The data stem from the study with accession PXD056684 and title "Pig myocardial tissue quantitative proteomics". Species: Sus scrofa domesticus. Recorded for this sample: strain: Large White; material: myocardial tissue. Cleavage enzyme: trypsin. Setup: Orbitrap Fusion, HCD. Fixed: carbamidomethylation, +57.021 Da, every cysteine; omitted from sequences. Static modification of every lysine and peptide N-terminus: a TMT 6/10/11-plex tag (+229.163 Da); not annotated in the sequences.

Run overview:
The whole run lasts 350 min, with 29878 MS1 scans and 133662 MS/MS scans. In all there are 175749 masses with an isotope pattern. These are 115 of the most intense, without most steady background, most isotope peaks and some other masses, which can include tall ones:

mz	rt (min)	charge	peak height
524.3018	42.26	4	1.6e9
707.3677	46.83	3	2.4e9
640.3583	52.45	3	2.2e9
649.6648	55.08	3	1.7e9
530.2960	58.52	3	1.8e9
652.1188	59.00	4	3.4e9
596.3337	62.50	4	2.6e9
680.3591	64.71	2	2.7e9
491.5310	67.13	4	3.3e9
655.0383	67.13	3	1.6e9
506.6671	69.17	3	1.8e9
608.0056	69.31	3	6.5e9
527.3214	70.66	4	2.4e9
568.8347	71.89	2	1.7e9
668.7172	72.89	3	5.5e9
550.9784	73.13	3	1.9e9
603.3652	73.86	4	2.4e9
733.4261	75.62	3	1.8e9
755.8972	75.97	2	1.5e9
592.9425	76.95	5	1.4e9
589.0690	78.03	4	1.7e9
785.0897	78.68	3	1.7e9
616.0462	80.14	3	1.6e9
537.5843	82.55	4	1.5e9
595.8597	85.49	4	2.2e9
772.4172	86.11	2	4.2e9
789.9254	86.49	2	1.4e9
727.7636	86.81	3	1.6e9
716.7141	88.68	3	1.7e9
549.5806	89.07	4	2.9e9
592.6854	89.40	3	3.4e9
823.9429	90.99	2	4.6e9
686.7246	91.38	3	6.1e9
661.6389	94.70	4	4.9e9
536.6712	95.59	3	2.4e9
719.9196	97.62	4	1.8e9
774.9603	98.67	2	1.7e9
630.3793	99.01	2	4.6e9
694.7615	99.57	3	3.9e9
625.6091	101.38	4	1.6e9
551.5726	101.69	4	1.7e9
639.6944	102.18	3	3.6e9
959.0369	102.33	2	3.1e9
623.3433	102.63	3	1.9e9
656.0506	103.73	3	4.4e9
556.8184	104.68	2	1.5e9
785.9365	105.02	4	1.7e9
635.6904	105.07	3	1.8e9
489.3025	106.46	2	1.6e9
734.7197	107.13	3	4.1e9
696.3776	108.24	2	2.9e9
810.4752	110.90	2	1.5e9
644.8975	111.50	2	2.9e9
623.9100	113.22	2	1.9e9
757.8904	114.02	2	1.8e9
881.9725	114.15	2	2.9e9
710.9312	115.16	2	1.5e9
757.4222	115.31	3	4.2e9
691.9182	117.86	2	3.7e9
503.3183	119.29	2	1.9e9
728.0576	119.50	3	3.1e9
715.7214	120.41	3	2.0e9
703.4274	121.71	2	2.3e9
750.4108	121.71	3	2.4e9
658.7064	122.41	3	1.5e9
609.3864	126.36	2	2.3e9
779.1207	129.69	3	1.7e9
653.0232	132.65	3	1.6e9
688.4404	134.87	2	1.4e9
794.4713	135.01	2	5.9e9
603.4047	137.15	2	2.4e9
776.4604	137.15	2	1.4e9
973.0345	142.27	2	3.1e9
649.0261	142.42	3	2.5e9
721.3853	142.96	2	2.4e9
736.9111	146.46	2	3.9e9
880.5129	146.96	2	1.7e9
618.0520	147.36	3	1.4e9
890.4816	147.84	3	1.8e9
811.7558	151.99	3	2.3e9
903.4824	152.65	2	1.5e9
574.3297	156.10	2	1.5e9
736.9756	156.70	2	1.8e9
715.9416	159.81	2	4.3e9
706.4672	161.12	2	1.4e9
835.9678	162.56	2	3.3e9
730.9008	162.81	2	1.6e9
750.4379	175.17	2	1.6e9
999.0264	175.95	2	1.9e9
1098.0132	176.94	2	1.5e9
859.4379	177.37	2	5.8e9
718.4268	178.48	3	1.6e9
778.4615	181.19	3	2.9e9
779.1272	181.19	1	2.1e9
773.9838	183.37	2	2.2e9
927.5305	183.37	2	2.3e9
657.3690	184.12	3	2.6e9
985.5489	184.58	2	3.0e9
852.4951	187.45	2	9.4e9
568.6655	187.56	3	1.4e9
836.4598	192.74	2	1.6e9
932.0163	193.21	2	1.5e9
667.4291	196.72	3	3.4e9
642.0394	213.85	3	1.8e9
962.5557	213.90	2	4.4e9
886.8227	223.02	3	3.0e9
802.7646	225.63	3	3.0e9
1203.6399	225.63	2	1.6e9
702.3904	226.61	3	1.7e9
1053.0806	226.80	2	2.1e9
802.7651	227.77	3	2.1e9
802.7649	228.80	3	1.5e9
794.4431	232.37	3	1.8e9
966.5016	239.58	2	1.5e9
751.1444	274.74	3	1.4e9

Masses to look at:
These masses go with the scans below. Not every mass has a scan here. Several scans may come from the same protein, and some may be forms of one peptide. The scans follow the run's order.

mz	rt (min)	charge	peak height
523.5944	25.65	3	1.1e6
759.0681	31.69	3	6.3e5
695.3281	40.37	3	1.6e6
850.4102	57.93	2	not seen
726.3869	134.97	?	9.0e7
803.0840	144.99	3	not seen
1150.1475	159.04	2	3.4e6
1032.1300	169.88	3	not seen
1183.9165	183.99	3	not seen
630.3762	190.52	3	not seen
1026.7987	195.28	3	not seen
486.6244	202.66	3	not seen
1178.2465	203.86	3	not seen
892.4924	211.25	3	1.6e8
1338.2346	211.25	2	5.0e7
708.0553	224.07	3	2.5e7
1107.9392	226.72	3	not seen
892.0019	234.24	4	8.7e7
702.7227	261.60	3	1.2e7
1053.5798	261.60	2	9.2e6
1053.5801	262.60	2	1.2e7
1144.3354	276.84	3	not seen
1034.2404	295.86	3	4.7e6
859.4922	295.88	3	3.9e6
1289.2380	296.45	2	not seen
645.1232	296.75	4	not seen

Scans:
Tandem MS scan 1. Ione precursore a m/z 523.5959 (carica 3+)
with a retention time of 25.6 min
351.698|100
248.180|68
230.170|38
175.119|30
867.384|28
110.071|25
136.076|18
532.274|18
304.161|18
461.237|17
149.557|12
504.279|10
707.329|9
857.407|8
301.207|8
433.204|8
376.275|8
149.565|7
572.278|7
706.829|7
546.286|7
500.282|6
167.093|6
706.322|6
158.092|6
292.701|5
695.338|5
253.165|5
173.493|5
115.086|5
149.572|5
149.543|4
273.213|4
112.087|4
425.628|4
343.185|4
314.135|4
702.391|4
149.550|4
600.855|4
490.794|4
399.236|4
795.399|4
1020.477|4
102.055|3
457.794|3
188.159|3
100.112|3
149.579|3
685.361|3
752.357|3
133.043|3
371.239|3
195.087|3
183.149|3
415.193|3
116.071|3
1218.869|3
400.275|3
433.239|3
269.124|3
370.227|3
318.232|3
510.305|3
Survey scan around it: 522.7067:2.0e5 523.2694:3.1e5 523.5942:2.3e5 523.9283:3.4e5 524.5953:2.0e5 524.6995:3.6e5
Potential peptides: {"ACAYGDLREER": 0.99}
Protein: Malonate--CoA ligase ACSF3, mitochondrial (A0A8D1ZLG6)
Peak labels: 102.055: immonium E; 112.087: immonium R-NH3; 133.043: immonium C(cam); 136.076: immonium Y; 158.092: y1-NH3; 175.119: y1; 230.170: whole tag; 273.213: a1; 301.207: b1; 304.161: y2; 343.185: y5-NH3^2+; 351.698: y5^2+; 399.236: int LRE; 415.193: y3-H2O; 433.204: y3; 433.239: a2; 461.237: b2; 504.279: a3; 532.274: b3; 572.278: y4-NH3; 685.361: y5-NH3; 695.338: b4; 702.391: y5; 752.357: b5; 857.407: y7-NH3; 867.384: b6; 1020.477: y8-NH3

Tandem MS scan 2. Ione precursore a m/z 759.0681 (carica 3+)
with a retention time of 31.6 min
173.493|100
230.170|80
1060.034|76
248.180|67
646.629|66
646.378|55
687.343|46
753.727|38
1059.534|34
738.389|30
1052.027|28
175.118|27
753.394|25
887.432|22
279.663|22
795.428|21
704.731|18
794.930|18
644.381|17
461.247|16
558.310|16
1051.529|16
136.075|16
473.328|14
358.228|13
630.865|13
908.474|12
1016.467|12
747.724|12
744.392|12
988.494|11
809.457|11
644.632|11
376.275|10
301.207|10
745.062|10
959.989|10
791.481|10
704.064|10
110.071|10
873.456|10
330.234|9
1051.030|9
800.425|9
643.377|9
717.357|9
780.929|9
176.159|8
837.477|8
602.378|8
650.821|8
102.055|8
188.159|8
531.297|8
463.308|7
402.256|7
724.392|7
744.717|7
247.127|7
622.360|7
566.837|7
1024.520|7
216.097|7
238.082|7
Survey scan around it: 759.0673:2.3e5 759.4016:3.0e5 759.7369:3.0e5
Potential peptides: {"ATEGEGSEQKIPEATNR": 0.99}
Protein: Antithrombin-III (Q7M364)
Peak labels: 102.055: immonium E; 175.118: y1; 230.170: whole tag; 301.207: b1; 402.256: b2; 461.247: y4; 531.297: b3; 643.377: y9^2+; 687.343: y6; 717.357: b5; 738.389: b10^2+; 753.394: precursor-NH3^3+; 753.727: precursor-NH3^3+ M+1; 794.930: b11^2+; 795.428: b11^2+ M+1; 800.425: y7; 1051.030: b16^2+; 1051.529: b16^2+ M+1; 1052.027: b16^2+ M+2

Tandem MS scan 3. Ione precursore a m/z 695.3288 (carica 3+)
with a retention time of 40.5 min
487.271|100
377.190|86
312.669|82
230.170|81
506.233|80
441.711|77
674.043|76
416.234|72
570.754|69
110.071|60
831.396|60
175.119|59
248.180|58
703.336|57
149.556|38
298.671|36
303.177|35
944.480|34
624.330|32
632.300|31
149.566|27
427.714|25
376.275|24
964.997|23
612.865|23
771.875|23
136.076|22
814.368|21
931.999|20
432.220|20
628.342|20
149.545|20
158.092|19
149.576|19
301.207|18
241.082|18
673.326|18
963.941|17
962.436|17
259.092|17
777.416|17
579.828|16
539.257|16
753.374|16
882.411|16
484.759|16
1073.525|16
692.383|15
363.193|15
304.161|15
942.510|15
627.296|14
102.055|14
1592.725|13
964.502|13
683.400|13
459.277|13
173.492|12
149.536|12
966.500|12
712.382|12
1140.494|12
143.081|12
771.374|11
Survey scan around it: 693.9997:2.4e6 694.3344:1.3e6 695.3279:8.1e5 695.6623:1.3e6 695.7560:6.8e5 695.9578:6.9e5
Potential peptides: {"ADAHEEEELQAAEEQR": 0.99}
Protein: Coiled-coil domain-containing protein 93 (CCDC93, A0A8D1REA9)
Peak labels: 102.055: immonium E; 110.071: immonium H; 143.081: int AA; 158.092: y1-NH3; 175.119: y1; 230.170: whole tag; 241.082: int EE-H2O; 259.092: int EE; 301.207: b1; 303.177: y2; 312.669: b4^2+; 377.190: b5^2+; 416.234: b2; 432.220: y3; 441.711: b6^2+; 459.277: a3; 487.271: b3; 506.233: b7^2+; 570.754: b8^2+; 624.330: b4; 627.296: b9^2+; 632.300: y5; 703.336: y6; 753.374: b5; 814.368: y7-NH3; 831.396: y7; 882.411: b6; 944.480: y8; 1073.525: y9; 1140.494: b8

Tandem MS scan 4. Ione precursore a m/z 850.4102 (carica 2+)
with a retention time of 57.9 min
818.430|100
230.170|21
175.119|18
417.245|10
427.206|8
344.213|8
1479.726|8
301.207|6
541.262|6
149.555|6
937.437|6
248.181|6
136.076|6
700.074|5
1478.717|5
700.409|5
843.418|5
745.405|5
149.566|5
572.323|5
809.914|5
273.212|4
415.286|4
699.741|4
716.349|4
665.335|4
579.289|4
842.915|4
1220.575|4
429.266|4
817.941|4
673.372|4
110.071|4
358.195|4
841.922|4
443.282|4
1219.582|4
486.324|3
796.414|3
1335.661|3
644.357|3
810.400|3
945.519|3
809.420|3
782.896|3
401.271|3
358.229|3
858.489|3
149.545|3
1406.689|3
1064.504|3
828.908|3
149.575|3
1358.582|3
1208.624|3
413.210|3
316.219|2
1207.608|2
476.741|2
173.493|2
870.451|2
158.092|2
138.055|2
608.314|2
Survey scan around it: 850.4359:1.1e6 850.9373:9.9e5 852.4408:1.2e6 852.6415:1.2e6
Potential peptides: {"NVETM(+15.99)NYADIER": 0.99}
Protein: Dihydrolipoyllysine-residue succinyltransferase component of 2-oxoglutarate dehydrogenase complex, mitochondrial (DLST, Q9N0F1)
Peak labels: 136.076: immonium Y; 158.092: y1-NH3; 175.119: y1; 230.170: whole tag; 316.219: a1; 344.213: b1; 415.286: a2; 417.245: y3; 443.282: b2; 572.323: b3; 673.372: b4; 870.451: b6-CH4SO; 1064.504: y9-CH4SO; 1219.582: b9-CH4SO; 1220.575: b9-CH4SO M+1
Probably mixed in: AGAGSATLSM(+15.99)AYAGAR (2+), giving 358.229: b2; 429.266: b3; 608.314: y6; 644.357: b6; 745.405: b7; 858.489: b8; 945.519: b9

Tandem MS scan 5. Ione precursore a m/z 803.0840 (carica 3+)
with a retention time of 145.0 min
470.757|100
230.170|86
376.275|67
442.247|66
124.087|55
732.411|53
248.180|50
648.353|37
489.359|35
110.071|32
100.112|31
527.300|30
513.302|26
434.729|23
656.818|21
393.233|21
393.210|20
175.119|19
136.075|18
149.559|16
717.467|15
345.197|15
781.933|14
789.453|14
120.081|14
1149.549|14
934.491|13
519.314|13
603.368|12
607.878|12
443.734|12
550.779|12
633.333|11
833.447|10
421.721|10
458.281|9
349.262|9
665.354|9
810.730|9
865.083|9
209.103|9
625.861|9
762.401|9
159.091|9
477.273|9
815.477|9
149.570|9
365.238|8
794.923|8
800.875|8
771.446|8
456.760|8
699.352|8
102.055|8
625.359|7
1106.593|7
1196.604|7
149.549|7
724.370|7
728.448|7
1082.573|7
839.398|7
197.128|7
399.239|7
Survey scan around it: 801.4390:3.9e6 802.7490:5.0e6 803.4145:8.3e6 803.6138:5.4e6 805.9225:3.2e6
Potential peptides: no reliable match

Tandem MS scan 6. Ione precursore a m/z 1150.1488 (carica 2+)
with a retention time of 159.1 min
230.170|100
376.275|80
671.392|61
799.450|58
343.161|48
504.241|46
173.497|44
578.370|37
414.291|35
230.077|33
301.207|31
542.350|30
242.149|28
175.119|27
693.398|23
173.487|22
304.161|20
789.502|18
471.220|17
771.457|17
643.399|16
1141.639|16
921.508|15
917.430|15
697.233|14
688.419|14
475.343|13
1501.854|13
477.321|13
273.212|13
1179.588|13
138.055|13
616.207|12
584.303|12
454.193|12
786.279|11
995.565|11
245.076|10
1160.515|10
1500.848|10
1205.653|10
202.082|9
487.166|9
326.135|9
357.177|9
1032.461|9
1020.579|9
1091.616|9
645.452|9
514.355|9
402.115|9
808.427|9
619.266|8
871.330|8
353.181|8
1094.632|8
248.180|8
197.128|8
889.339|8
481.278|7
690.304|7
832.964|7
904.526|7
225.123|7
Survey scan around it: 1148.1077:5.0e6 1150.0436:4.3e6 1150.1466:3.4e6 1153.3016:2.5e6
Potential peptides: {"ALQEQPVVNAVIDDTTK": 0.99}
Protein: Dihydrolipoyllysine-residue succinyltransferase component of 2-oxoglutarate dehydrogenase complex, mitochondrial (DLST, Q9N0F1)
Peak labels: 230.170: whole tag; 273.212: a1; 301.207: b1; 376.275: y1; 414.291: b2; 477.321: y2; 481.278: int PVVNA; 514.355: a3; 542.350: b3; 578.370: y3; 643.399: a4; 671.392: b4; 693.398: y4; 771.457: a5; 799.450: b5; 808.427: y5; 921.508: y6; 995.565: b7; 1020.579: y7; 1091.616: y8; 1094.632: b8; 1141.639: precursor-NH3^2+; 1205.653: y9; 1500.848: y12; 1501.854: y12 M+1

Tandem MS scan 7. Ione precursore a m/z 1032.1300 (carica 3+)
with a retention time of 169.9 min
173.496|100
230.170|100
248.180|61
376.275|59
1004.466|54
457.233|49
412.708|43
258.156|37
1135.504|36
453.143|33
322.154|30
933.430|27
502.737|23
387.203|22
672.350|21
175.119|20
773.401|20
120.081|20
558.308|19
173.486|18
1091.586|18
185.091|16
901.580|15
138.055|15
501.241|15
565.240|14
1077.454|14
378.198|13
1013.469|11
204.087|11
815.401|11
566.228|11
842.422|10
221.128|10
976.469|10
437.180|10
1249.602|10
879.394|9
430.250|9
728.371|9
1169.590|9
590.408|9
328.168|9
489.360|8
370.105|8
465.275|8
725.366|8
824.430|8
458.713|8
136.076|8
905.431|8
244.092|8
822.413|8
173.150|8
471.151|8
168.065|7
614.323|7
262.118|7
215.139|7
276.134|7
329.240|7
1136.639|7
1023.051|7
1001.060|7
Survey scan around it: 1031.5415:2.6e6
Potential peptides: {"EAQNTCAMLTTFNEIDM(+15.99)SNIQDM(+15.99)R": 0.98}
Protein: Dihydrolipoyllysine-residue succinyltransferase component of 2-oxoglutarate dehydrogenase complex, mitochondrial (DLST, Q9N0F1)
Peak labels: 120.081: immonium F; 175.119: y1; 230.170: whole tag; 258.156: y2-CH4SO; 322.154: y2; 430.250: b2; 437.180: y3; 501.241: y4-CH4SO; 558.308: b3; 565.240: y4; 614.323: y5-CH4SO; 672.350: b4; 728.371: y6-CH4SO; 773.401: b5; 815.401: y7-CH4SO; 879.394: y7; 905.431: a6; 933.430: b6; 976.469: a7; 1004.466: b7; 1135.504: b8

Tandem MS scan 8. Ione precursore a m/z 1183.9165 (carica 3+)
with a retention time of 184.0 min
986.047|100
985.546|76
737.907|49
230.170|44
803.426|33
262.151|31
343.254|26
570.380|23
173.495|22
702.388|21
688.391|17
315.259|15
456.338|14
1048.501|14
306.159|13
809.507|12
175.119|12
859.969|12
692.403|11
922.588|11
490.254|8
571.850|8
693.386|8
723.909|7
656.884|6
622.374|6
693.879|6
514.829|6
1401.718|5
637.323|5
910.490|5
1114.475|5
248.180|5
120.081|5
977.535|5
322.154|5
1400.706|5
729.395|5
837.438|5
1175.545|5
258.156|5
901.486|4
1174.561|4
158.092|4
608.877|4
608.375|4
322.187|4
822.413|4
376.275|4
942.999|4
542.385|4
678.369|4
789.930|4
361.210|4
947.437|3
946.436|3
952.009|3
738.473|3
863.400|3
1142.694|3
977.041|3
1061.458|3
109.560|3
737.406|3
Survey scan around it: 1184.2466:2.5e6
Potential peptides: {"LKEAQNTCAMLTTFNEIDM(+15.99)SNIQDMR isolated at M+1": 0.85}
Protein: Dihydrolipoyllysine-residue succinyltransferase component of 2-oxoglutarate dehydrogenase complex, mitochondrial (DLST, Q9N0F1)
Peak labels: 120.081: immonium F; 158.092: y1-NH3; 175.119: y1; 230.170: whole tag; 306.159: y2; 315.259: a1; 343.254: b1; 514.829: b5^2+; 571.850: b6^2+; 622.374: b7^2+; 693.386: b8-H2O^2+; 693.879: b8-NH3^2+; 702.388: b8^2+; 729.395: b9-NH3^2+; 737.907: b9^2+; 803.426: b10^2+; 859.969: b11^2+; 863.400: y7; 901.486: b12-H2O^2+; 910.490: b12^2+; 946.436: y8-CH4SO; 947.437: y8-CH4SO M+1; 952.009: b13-H2O^2+; 1142.694: b6

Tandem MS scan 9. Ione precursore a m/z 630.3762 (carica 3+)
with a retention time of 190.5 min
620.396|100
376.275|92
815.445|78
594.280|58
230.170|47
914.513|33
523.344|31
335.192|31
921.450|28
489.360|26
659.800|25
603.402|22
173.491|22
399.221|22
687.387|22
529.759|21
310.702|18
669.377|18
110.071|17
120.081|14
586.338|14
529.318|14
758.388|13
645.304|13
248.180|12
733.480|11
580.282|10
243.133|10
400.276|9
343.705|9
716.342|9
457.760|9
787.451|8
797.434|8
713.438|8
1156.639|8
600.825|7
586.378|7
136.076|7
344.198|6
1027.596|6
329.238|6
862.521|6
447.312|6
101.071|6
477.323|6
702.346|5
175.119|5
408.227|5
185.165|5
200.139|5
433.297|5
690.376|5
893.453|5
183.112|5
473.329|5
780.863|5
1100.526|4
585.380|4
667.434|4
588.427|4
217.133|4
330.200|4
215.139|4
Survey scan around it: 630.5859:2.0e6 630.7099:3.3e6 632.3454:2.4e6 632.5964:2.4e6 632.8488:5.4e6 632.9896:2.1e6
Potential peptides: {"VAEGTQVLELPFK": 0.99}
Protein: Antithrombin-III (Q7M364)
Peak labels: 101.071: immonium Q; 120.081: immonium F; 215.139: int LE-CO; 230.170: whole tag; 243.133: int LE; 310.702: y3^2+; 329.238: b1; 376.275: y1; 400.276: b2; 523.344: y2; 529.318: b3; 586.338: b4; 620.396: y3; 669.377: b5-H2O; 687.387: b5; 733.480: y4; 787.451: a6; 797.434: b6-H2O; 815.445: b6; 862.521: y5; 914.513: b7; 1027.596: b8; 1156.639: b9

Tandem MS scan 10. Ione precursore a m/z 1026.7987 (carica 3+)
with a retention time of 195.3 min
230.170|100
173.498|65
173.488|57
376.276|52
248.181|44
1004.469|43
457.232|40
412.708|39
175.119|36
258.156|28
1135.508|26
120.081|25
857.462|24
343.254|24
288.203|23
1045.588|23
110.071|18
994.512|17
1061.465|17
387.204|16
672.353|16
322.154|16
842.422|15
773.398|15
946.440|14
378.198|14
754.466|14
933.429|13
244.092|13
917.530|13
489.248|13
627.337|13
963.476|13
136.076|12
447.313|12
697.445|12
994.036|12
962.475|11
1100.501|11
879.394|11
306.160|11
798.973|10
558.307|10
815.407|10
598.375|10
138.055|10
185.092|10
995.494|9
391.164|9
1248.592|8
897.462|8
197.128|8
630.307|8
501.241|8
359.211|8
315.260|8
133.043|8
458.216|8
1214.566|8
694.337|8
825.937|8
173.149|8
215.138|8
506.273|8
Against scan 7, the neutral mass is about 15.99 Da lighter. Shared peaks include that scan's b4, b5, b6, b7, b8, y1, y2 and y7.
Potential peptides: {"EAQNTCAMLTTFNEIDMSNIQDM(+15.99)R": 0.85, "EAQNTCAMLTTFNEIDM(+15.99)SNIQDMR": 0.05}
Protein: Dihydrolipoyllysine-residue succinyltransferase component of 2-oxoglutarate dehydrogenase complex, mitochondrial (DLST, Q9N0F1)
Peak labels under the best match: 120.081: immonium F; 133.043: immonium C(cam); 175.119: y1; 230.170: whole tag; 258.156: y2-CH4SO; 322.154: y2; 359.211: b1; 501.241: y4-CH4SO; 558.307: b3; 672.353: b4; 773.398: b5; 879.394: y7; 933.429: b6; 946.440: y8-CH4SO; 1004.469: b7; 1061.465: y9-CH4SO; 1135.508: b8; 1248.592: b9

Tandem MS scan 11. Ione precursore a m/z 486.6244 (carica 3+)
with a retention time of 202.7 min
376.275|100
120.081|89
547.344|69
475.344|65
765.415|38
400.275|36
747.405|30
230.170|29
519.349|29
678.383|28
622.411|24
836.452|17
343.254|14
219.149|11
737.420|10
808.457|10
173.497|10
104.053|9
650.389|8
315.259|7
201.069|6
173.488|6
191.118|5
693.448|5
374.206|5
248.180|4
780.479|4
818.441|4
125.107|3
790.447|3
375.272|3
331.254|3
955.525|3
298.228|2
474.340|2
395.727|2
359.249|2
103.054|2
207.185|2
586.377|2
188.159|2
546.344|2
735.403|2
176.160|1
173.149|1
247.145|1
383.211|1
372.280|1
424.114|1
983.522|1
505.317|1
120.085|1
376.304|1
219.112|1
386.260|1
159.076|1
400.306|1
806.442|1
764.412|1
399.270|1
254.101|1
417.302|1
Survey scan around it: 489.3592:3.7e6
Potential peptides: {"LGFMSAFVK": 0.99}
Protein: Dihydrolipoyllysine-residue succinyltransferase component of 2-oxoglutarate dehydrogenase complex, mitochondrial (DLST, Q9N0F1)
Peak labels: 104.053: immonium M; 120.081: immonium F; 159.076: int SA; 191.118: int AF-CO; 219.112: int AF; 219.149: int FV-CO; 230.170: whole tag; 247.145: int FV; 315.259: a1; 343.254: b1; 359.249: y1-NH3; 372.280: a2; 376.275: y1; 400.275: b2; 475.344: y2; 519.349: a3; 547.344: b3; 622.411: y3; 650.389: a4; 678.383: b4; 693.448: y4; 737.420: a5; 747.405: b5-H2O; 765.415: b5; 780.479: y5; 808.457: a6; 818.441: b6-H2O; 836.452: b6; 955.525: a7; 983.522: b7

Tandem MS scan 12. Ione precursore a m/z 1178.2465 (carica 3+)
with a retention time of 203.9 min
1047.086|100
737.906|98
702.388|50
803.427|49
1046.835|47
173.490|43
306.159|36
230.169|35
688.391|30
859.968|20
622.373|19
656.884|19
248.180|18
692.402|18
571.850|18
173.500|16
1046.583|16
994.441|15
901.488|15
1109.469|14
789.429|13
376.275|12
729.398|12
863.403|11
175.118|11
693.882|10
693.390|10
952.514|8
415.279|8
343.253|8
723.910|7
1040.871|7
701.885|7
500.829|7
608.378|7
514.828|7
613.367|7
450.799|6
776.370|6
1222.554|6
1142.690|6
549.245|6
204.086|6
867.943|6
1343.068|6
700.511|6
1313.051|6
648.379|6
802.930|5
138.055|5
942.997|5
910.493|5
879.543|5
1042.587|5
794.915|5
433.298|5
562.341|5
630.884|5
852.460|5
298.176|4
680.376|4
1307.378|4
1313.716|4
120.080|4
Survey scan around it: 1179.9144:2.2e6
Potential peptides: {"LKEAQNTCAMLTTFNEIDMSNIQDMR": 0.99}
Protein: Dihydrolipoyllysine-residue succinyltransferase component of 2-oxoglutarate dehydrogenase complex, mitochondrial (DLST, Q9N0F1)
Peak labels: 120.080: immonium F; 175.118: y1; 230.169: whole tag; 306.159: y2; 343.253: b1; 415.279: b3^2+; 450.799: b4^2+; 514.828: b5^2+; 549.245: y4; 571.850: b6^2+; 613.367: b7-H2O^2+; 622.373: b7^2+; 700.511: b2; 702.388: b8^2+; 729.398: b9-NH3^2+; 737.906: b9^2+; 776.370: y6; 794.915: b10-NH3^2+; 803.427: b10^2+; 859.968: b11^2+; 863.403: y7; 901.488: b12-H2O^2+; 910.493: b12^2+; 994.441: y8; 1109.469: y9; 1142.690: b6; 1222.554: y10

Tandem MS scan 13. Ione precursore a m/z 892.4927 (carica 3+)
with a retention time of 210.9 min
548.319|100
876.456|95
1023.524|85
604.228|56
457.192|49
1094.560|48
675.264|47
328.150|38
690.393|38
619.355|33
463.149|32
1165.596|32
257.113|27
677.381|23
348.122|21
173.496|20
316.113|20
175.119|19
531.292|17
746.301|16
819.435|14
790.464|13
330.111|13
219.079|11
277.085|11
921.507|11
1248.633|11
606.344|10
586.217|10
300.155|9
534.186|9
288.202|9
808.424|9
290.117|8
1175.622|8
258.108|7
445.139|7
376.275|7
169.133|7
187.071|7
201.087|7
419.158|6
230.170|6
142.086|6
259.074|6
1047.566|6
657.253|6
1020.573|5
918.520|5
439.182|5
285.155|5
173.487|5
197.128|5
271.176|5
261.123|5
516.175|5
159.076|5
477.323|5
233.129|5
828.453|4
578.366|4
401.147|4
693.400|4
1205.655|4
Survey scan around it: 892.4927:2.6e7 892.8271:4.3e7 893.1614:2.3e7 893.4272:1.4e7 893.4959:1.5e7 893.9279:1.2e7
Relative to scan 6, this peptide measures about 376.17 Da heavier. Recurring here: that scan's y1, y2, y3, y4, y5, y6, y7 and y9. Shifted by that mass: scan 6's b1 to 677.381 (b5 here), b2 to 790.464 (b6 here), b3 to 918.520 (b7 here), b4 to 1047.566 (b8 here), b5 to 1175.622 (b9 here).
Potential peptides: {"ASAFALQEQPVVNAVIDDTTK": 0.90}
Protein: Dihydrolipoyllysine-residue succinyltransferase component of 2-oxoglutarate dehydrogenase complex, mitochondrial (DLST, Q9N0F1)
Peak labels: 230.170: whole tag; 376.275: y1; 477.323: y2; 578.366: y3; 606.344: b4; 677.381: b5; 693.400: y4; 790.464: b6; 808.424: y5; 918.520: b7; 921.507: y6; 1020.573: y7; 1047.566: b8; 1175.622: b9; 1205.655: y9

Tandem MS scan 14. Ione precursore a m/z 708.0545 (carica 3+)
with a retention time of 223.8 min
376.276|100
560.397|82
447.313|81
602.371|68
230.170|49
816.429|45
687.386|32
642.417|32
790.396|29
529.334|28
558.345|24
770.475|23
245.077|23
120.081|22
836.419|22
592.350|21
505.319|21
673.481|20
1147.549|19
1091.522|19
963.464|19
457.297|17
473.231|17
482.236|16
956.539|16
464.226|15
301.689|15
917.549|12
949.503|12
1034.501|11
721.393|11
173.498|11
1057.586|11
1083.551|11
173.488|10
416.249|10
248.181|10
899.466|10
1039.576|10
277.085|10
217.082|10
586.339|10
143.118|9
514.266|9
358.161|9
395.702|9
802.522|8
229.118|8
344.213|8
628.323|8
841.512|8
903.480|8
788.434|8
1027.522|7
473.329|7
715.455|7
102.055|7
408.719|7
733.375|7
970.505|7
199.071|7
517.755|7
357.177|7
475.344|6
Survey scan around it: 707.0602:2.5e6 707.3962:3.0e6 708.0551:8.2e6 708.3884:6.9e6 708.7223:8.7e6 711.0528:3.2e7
Potential peptides: {"LQDM(+15.99)GLEDLFIPEK": 0.99}
Protein: Antithrombin-III (Q7M364)
Peak labels: 102.055: immonium E; 120.081: immonium F; 230.170: whole tag; 301.689: y3^2+; 358.161: int LED; 376.276: y1; 505.319: y2; 558.345: a3; 586.339: b3; 602.371: y3; 715.455: y4; 733.375: b4; 790.396: b5; 903.480: b6; 1083.551: b8-CH4SO; 1147.549: b8
Probably mixed in: NLTEEM(+15.99)AGLDEIIAK (3+), giving 447.313: y2; 457.297: b2; 560.397: y3; 673.481: y4; 687.386: b4; 802.522: y5; 816.429: b5; 917.549: y6; 963.464: b6; 1034.501: b7; 1091.522: b8

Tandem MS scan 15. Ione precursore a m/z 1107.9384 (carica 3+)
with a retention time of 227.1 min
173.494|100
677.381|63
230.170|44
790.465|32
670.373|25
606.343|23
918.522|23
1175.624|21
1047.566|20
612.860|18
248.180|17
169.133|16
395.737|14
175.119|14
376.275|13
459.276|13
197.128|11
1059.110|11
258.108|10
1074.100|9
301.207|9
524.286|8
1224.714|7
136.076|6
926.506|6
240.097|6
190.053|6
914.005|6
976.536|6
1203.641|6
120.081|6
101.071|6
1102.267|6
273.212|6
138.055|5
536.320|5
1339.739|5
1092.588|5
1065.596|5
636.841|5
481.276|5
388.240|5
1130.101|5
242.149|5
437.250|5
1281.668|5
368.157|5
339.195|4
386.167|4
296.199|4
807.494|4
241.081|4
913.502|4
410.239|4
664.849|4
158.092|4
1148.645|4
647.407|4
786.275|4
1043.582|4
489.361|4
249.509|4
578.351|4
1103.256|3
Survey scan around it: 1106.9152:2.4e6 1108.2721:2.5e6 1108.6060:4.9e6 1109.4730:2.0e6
Relative to scan 13, the neutral mass is about 646.34 Da heavier. Recurring here: scan 13's b4, b5, b6, b7, b8 and b9. Moved by the same mass: scan 13's y3 to 1224.714 (y8 here), y4 to 1339.739 (y9 here).
Potential peptides: {"ASAFALQEQPVVNAVIDDTTKEVVYR": 0.99}
Protein: Dihydrolipoyllysine-residue succinyltransferase component of 2-oxoglutarate dehydrogenase complex, mitochondrial (DLST, Q9N0F1)
Peak labels: 101.071: immonium Q; 120.081: immonium F; 136.076: immonium Y; 158.092: y1-NH3; 169.133: int PV-CO; 175.119: y1; 197.128: int PV; 230.170: whole tag; 240.097: int QE-H2O; 242.149: int LQ; 258.108: int QE; 273.212: a1; 296.199: int PVV; 301.207: b1; 368.157: int QEQ-H2O; 386.167: int QEQ; 388.240: b2; 410.239: int PVVN; 437.250: y3; 459.276: b3; 481.276: int PVVNA; 536.320: y4; 578.351: a4; 606.343: b4; 612.860: y8^2+; 670.373: y9^2+; 677.381: b5; 790.465: b6; 918.522: b7; 926.506: y14^2+; 1047.566: b8; 1074.100: y17^2+; 1102.267: precursor-NH3^3+; 1175.624: b9; 1224.714: y8; 1339.739: y9

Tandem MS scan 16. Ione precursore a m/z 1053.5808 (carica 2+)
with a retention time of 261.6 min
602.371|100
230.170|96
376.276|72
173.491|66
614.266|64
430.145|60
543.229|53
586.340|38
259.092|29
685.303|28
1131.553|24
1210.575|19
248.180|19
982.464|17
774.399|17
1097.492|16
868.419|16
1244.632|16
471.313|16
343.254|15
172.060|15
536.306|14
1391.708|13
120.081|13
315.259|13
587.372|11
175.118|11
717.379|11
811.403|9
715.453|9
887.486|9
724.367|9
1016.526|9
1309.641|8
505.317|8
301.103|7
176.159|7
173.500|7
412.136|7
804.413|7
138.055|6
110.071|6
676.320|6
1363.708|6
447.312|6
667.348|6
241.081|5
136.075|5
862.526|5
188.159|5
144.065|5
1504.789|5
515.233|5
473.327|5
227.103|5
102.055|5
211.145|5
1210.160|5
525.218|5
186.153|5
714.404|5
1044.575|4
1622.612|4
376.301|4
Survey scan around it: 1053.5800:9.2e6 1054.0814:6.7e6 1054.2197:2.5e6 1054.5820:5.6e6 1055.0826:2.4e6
Relative to scan 14, this peptide measures about 15.99 Da lighter. The peaks in common include that scan's b3, y1, y2, y3 and y4. Moved by the same mass: that scan's b4 to 717.379, b5 to 774.399, b6 to 887.486, b8 to 1131.553.
Potential peptides: {"LQDMGLEDLFIPEK": 0.99}
Protein: Antithrombin-III (Q7M364)
Peak labels: 102.055: immonium E; 120.081: immonium F; 230.170: whole tag; 315.259: a1; 343.254: b1; 376.276: y1; 471.313: b2; 505.317: y2; 586.340: b3; 602.371: y3; 715.453: y4; 717.379: b4; 774.399: b5; 862.526: y5; 887.486: b6; 1016.526: b7; 1044.575: precursor-H2O^2+; 1131.553: b8; 1244.632: b9; 1363.708: a10; 1391.708: b10; 1504.789: b11

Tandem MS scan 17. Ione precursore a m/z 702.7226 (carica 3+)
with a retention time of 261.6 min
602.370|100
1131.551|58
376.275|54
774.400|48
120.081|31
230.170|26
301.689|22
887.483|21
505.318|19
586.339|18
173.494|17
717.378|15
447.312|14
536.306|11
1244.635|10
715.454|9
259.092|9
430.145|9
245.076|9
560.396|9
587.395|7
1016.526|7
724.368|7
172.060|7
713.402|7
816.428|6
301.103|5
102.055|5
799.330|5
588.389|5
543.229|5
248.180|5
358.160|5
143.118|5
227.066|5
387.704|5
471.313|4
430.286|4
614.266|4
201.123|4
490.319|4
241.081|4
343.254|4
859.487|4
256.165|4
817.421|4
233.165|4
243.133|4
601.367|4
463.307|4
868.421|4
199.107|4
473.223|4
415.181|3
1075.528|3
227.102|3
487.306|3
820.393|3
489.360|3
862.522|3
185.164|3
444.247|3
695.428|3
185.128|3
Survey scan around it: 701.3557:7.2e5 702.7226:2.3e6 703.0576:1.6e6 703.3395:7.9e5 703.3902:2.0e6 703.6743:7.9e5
Same neutral mass as scan 16, at another charge and at about the same time. The peaks in common include scan 16's b7, b8, b9, y1, y2, y3, y4 and y5.
Potential peptides: {"LQDMGLEDLFIPEK": 0.99}
Protein: Antithrombin-III (Q7M364)
Peak labels: 102.055: immonium E; 120.081: immonium F; 199.107: int PE-CO; 227.066: int ED-H2O; 227.102: int PE; 230.170: whole tag; 243.133: int LE; 245.076: int ED; 301.689: y3^2+; 343.254: b1; 358.160: int LED; 376.275: y1; 415.181: int GLED; 471.313: b2; 487.306: y2-H2O; 505.318: y2; 586.339: b3; 602.370: y3; 715.454: y4; 717.378: b4; 774.400: b5; 859.487: a6; 862.522: y5; 887.483: b6; 1016.526: b7; 1131.551: b8; 1244.635: b9

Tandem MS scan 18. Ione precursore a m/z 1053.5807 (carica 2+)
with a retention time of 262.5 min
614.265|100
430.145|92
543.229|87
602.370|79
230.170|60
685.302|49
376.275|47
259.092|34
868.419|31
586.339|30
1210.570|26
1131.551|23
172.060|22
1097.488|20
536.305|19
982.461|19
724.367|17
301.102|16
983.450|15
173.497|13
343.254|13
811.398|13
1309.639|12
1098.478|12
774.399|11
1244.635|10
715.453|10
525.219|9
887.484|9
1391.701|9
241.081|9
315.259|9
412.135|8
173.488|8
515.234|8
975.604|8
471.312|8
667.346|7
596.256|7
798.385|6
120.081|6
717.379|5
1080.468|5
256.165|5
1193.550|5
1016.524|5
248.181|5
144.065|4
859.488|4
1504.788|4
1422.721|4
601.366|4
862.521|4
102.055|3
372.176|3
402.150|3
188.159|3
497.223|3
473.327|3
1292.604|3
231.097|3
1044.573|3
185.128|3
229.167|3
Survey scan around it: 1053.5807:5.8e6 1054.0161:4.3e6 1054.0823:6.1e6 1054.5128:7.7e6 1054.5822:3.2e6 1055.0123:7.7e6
Same precursor as scan 16. The peaks in common include scan 16's b8, b9, b10, b11, y1, y3, y4 and y5.
Potential peptides: {"LQDMGLEDLFIPEK": 0.99}
Protein: Antithrombin-III (Q7M364)
Peak labels: 102.055: immonium E; 120.081: immonium F; 230.170: whole tag; 315.259: a1; 343.254: b1; 376.275: y1; 471.312: b2; 586.339: b3; 602.370: y3; 715.453: y4; 717.379: b4; 774.399: b5; 859.488: a6; 862.521: y5; 887.484: b6; 975.604: y6; 1016.524: b7; 1044.573: precursor-H2O^2+; 1131.551: b8; 1244.635: b9; 1391.701: b10; 1504.788: b11

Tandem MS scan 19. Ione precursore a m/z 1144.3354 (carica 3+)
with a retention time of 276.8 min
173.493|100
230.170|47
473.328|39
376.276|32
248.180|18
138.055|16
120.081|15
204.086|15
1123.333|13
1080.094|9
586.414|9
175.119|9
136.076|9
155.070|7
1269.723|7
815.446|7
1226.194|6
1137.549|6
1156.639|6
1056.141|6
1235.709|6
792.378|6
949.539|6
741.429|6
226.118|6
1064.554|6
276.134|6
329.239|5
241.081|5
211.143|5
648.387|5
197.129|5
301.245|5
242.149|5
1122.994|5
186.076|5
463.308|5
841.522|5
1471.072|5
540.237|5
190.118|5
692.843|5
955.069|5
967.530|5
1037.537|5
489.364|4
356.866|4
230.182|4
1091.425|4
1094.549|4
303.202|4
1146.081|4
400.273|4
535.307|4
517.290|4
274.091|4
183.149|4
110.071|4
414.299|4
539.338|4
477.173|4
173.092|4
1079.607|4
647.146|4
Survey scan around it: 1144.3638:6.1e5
Potential peptides: {"VAEGTQVLELPFKGDDITM(+15.99)VLILPK isolated at M+1": 0.85}
Protein: Antithrombin-III (Q7M364)
Peak labels: 120.081: immonium F; 230.170: whole tag; 301.245: a1; 329.239: b1; 376.276: y1; 400.273: b2; 473.328: y2; 586.414: y3; 815.446: b6; 1156.639: b9; 1269.723: b10

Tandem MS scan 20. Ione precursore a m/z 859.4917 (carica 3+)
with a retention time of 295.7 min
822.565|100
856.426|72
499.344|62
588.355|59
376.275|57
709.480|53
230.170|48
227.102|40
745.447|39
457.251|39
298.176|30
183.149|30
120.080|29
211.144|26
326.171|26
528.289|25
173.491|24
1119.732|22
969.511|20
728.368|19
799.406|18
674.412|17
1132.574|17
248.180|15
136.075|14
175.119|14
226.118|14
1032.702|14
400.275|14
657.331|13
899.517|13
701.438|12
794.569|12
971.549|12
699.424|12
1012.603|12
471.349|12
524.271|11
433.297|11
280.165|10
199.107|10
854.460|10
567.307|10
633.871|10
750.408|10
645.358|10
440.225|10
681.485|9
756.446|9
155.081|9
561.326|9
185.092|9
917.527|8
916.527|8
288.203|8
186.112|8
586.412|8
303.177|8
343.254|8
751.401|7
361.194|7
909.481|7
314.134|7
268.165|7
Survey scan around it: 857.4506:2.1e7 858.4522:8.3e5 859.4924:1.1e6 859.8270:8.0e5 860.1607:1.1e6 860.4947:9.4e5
Potential peptides: {"LGVPLLPLSPEVYLGAAEAPGAGR": 0.99}
Protein: Malonate--CoA ligase ACSF3, mitochondrial (A0A8D1ZLG6)
Peak labels: 136.075: immonium Y; 155.081: int PG; 175.119: y1; 183.149: int PL-CO; 185.092: int SP; 199.107: int PE-CO; 211.144: int PL; 226.118: int APG; 227.102: int PE; 230.170: whole tag; 280.165: int PLS-H2O; 298.176: int PLS; 303.177: y3; 314.134: int SPE; 326.171: int PEV; 343.254: b1; 400.275: b2; 440.225: y5-NH3; 457.251: y5; 471.349: a3; 499.344: b3; 524.271: int PLSPE; 528.289: y6; 657.331: y7; 681.485: a5; 709.480: b5; 728.368: y8; 794.569: a6; 799.406: y9; 822.565: b6; 856.426: y10; 969.511: y11; 1032.702: b8; 1119.732: b9; 1132.574: y12

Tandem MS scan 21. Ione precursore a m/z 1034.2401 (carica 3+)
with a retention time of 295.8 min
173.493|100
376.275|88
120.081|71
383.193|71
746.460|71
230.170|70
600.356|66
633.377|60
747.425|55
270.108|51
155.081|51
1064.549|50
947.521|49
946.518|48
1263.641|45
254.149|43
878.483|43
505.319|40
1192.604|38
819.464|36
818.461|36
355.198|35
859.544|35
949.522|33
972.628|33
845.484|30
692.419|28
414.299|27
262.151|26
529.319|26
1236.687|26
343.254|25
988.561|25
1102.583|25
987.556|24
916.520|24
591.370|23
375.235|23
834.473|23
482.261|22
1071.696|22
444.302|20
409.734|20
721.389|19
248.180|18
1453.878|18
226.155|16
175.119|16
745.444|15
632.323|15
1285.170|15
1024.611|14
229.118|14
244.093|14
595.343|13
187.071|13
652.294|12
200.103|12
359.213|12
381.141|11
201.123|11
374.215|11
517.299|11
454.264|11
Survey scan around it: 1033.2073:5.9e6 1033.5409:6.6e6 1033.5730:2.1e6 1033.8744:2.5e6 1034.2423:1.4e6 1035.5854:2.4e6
Potential peptides: not identified
Some peaks fit a peptide that may have been co-isolated: ITFTGEADQAPGVEPGDIVLLLQEK (3+), giving 376.275: y1; 444.302: b2; 505.319: y2; 591.370: b3; 633.377: y3; 692.419: b4; 746.460: y4; 859.544: y5; 878.483: b6; 949.522: b7; 972.628: y6; 1064.549: b8; 1071.696: y7; 1192.604: b9; 1263.641: b10; 1453.878: y11

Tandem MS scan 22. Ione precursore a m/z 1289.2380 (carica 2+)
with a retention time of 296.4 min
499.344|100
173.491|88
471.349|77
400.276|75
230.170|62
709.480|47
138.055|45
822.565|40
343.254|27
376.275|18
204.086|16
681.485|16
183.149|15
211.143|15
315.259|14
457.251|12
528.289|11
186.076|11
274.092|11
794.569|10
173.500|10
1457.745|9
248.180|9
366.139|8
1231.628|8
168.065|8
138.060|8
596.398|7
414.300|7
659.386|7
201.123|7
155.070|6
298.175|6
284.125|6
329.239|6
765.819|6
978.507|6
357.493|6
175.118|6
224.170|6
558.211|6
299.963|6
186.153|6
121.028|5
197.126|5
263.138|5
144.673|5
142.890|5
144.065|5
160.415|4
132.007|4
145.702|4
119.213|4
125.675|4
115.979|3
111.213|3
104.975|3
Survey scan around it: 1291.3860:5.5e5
Potential peptides: {"LGVPLLPLSPEVYLGAAEAPGAGR isolated at M+1": 0.90}
Protein: Malonate--CoA ligase ACSF3, mitochondrial (A0A8D1ZLG6)
Peak labels: 175.118: y1; 183.149: int PL-CO; 197.126: int VP; 201.123: int LS; 211.143: int PL; 230.170: whole tag; 263.138: int VY; 298.175: int PLS; 315.259: a1; 343.254: b1; 400.276: b2; 457.251: y5; 471.349: a3; 499.344: b3; 528.289: y6; 596.398: b4; 681.485: a5; 709.480: b5; 794.569: a6; 822.565: b6; 1457.745: y15

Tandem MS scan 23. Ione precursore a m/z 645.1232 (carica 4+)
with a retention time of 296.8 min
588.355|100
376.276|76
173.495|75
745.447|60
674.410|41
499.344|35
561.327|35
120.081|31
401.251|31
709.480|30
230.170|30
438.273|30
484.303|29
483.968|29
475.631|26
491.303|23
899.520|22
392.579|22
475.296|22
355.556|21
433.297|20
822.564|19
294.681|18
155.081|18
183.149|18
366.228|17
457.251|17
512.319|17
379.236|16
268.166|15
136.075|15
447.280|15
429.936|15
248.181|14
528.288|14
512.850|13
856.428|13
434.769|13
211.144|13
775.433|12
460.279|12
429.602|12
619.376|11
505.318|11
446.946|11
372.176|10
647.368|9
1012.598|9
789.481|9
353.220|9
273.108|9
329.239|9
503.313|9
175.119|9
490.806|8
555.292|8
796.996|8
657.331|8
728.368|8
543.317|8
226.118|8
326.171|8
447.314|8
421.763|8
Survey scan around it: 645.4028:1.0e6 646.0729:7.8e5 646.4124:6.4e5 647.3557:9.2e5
Potential peptides: {"LGVPLLPLSPEVYLGAAEAPGAGR isolated at M+1": 0.90}
Protein: Malonate--CoA ligase ACSF3, mitochondrial (A0A8D1ZLG6)
Peak labels: 136.075: immonium Y; 175.119: y1; 230.170: whole tag; 457.251: y5; 499.344: b3; 528.288: y6; 657.331: y7; 709.480: b5; 728.368: y8; 822.564: b6; 856.428: y10

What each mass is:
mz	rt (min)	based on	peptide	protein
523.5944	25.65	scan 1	ACAYGDLREER	Malonate--CoA ligase ACSF3, mitochondrial (A0A8D1ZLG6)
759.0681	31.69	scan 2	ATEGEGSEQKIPEATNR	Antithrombin-III (Q7M364)
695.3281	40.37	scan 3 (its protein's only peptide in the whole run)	ADAHEEEELQAAEEQR	CCDC93 (rests on one peptide)
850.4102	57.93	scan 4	NVETM(+15.99)NYADIER	DLST
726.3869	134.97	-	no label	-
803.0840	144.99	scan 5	no label	-
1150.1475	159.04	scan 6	ALQEQPVVNAVIDDTTK	DLST
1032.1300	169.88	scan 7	EAQNTCAMLTTFNEIDM(+15.99)SNIQDM(+15.99)R	DLST
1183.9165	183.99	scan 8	LKEAQNTCAMLTTFNEIDM(+15.99)SNIQDMR isolated at M+1	DLST
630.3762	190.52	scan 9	VAEGTQVLELPFK	Antithrombin-III (Q7M364)
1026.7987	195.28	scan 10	EAQNTCAMLTTFNEIDMSNIQDM(+15.99)R (site uncertain)	DLST
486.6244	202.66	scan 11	LGFMSAFVK	DLST
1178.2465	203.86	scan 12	LKEAQNTCAMLTTFNEIDMSNIQDMR	DLST
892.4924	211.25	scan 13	ASAFALQEQPVVNAVIDDTTK	DLST
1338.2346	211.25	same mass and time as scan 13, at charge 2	ASAFALQEQPVVNAVIDDTTK	DLST
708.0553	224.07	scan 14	LQDM(+15.99)GLEDLFIPEK	Antithrombin-III (Q7M364)
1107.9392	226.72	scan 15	ASAFALQEQPVVNAVIDDTTKEVVYR	DLST
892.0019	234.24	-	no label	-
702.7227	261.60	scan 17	LQDMGLEDLFIPEK	Antithrombin-III (Q7M364)
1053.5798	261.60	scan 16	LQDMGLEDLFIPEK	Antithrombin-III (Q7M364)
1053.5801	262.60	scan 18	LQDMGLEDLFIPEK	Antithrombin-III (Q7M364)
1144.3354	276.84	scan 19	VAEGTQVLELPFKGDDITM(+15.99)VLILPK isolated at M+1	Antithrombin-III (Q7M364)
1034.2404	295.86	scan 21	no label	-
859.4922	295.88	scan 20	LGVPLLPLSPEVYLGAAEAPGAGR	Malonate--CoA ligase ACSF3, mitochondrial (A0A8D1ZLG6)
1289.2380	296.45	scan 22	LGVPLLPLSPEVYLGAAEAPGAGR isolated at M+1	Malonate--CoA ligase ACSF3, mitochondrial (A0A8D1ZLG6)
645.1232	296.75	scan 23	LGVPLLPLSPEVYLGAAEAPGAGR isolated at M+1	Malonate--CoA ligase ACSF3, mitochondrial (A0A8D1ZLG6)

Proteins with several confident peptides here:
- Scans 1, 20, 22 and 23: 2 peptides of Malonate--CoA ligase ACSF3, mitochondrial (A0A8D1ZLG6). These scans cover residues 153-163 and 229-252 of its 647 residues.
- Scans 2, 9, 14, 16, 17, 18 and 19: 4 peptides of Antithrombin-III (Q7M364). These scans cover residues 31-47, 264-288 and 336-349 of its 431 residues.
- Scans 4, 6, 7, 8, 10, 11, 12, 13 and 15: 7 peptides of Dihydrolipoyllysine-residue succinyltransferase component of 2-oxoglutarate dehydrogenase complex, mitochondrial (DLST, Q9N0F1). These scans cover residues 240-265, 280-314 and 336-347 of its 455 residues.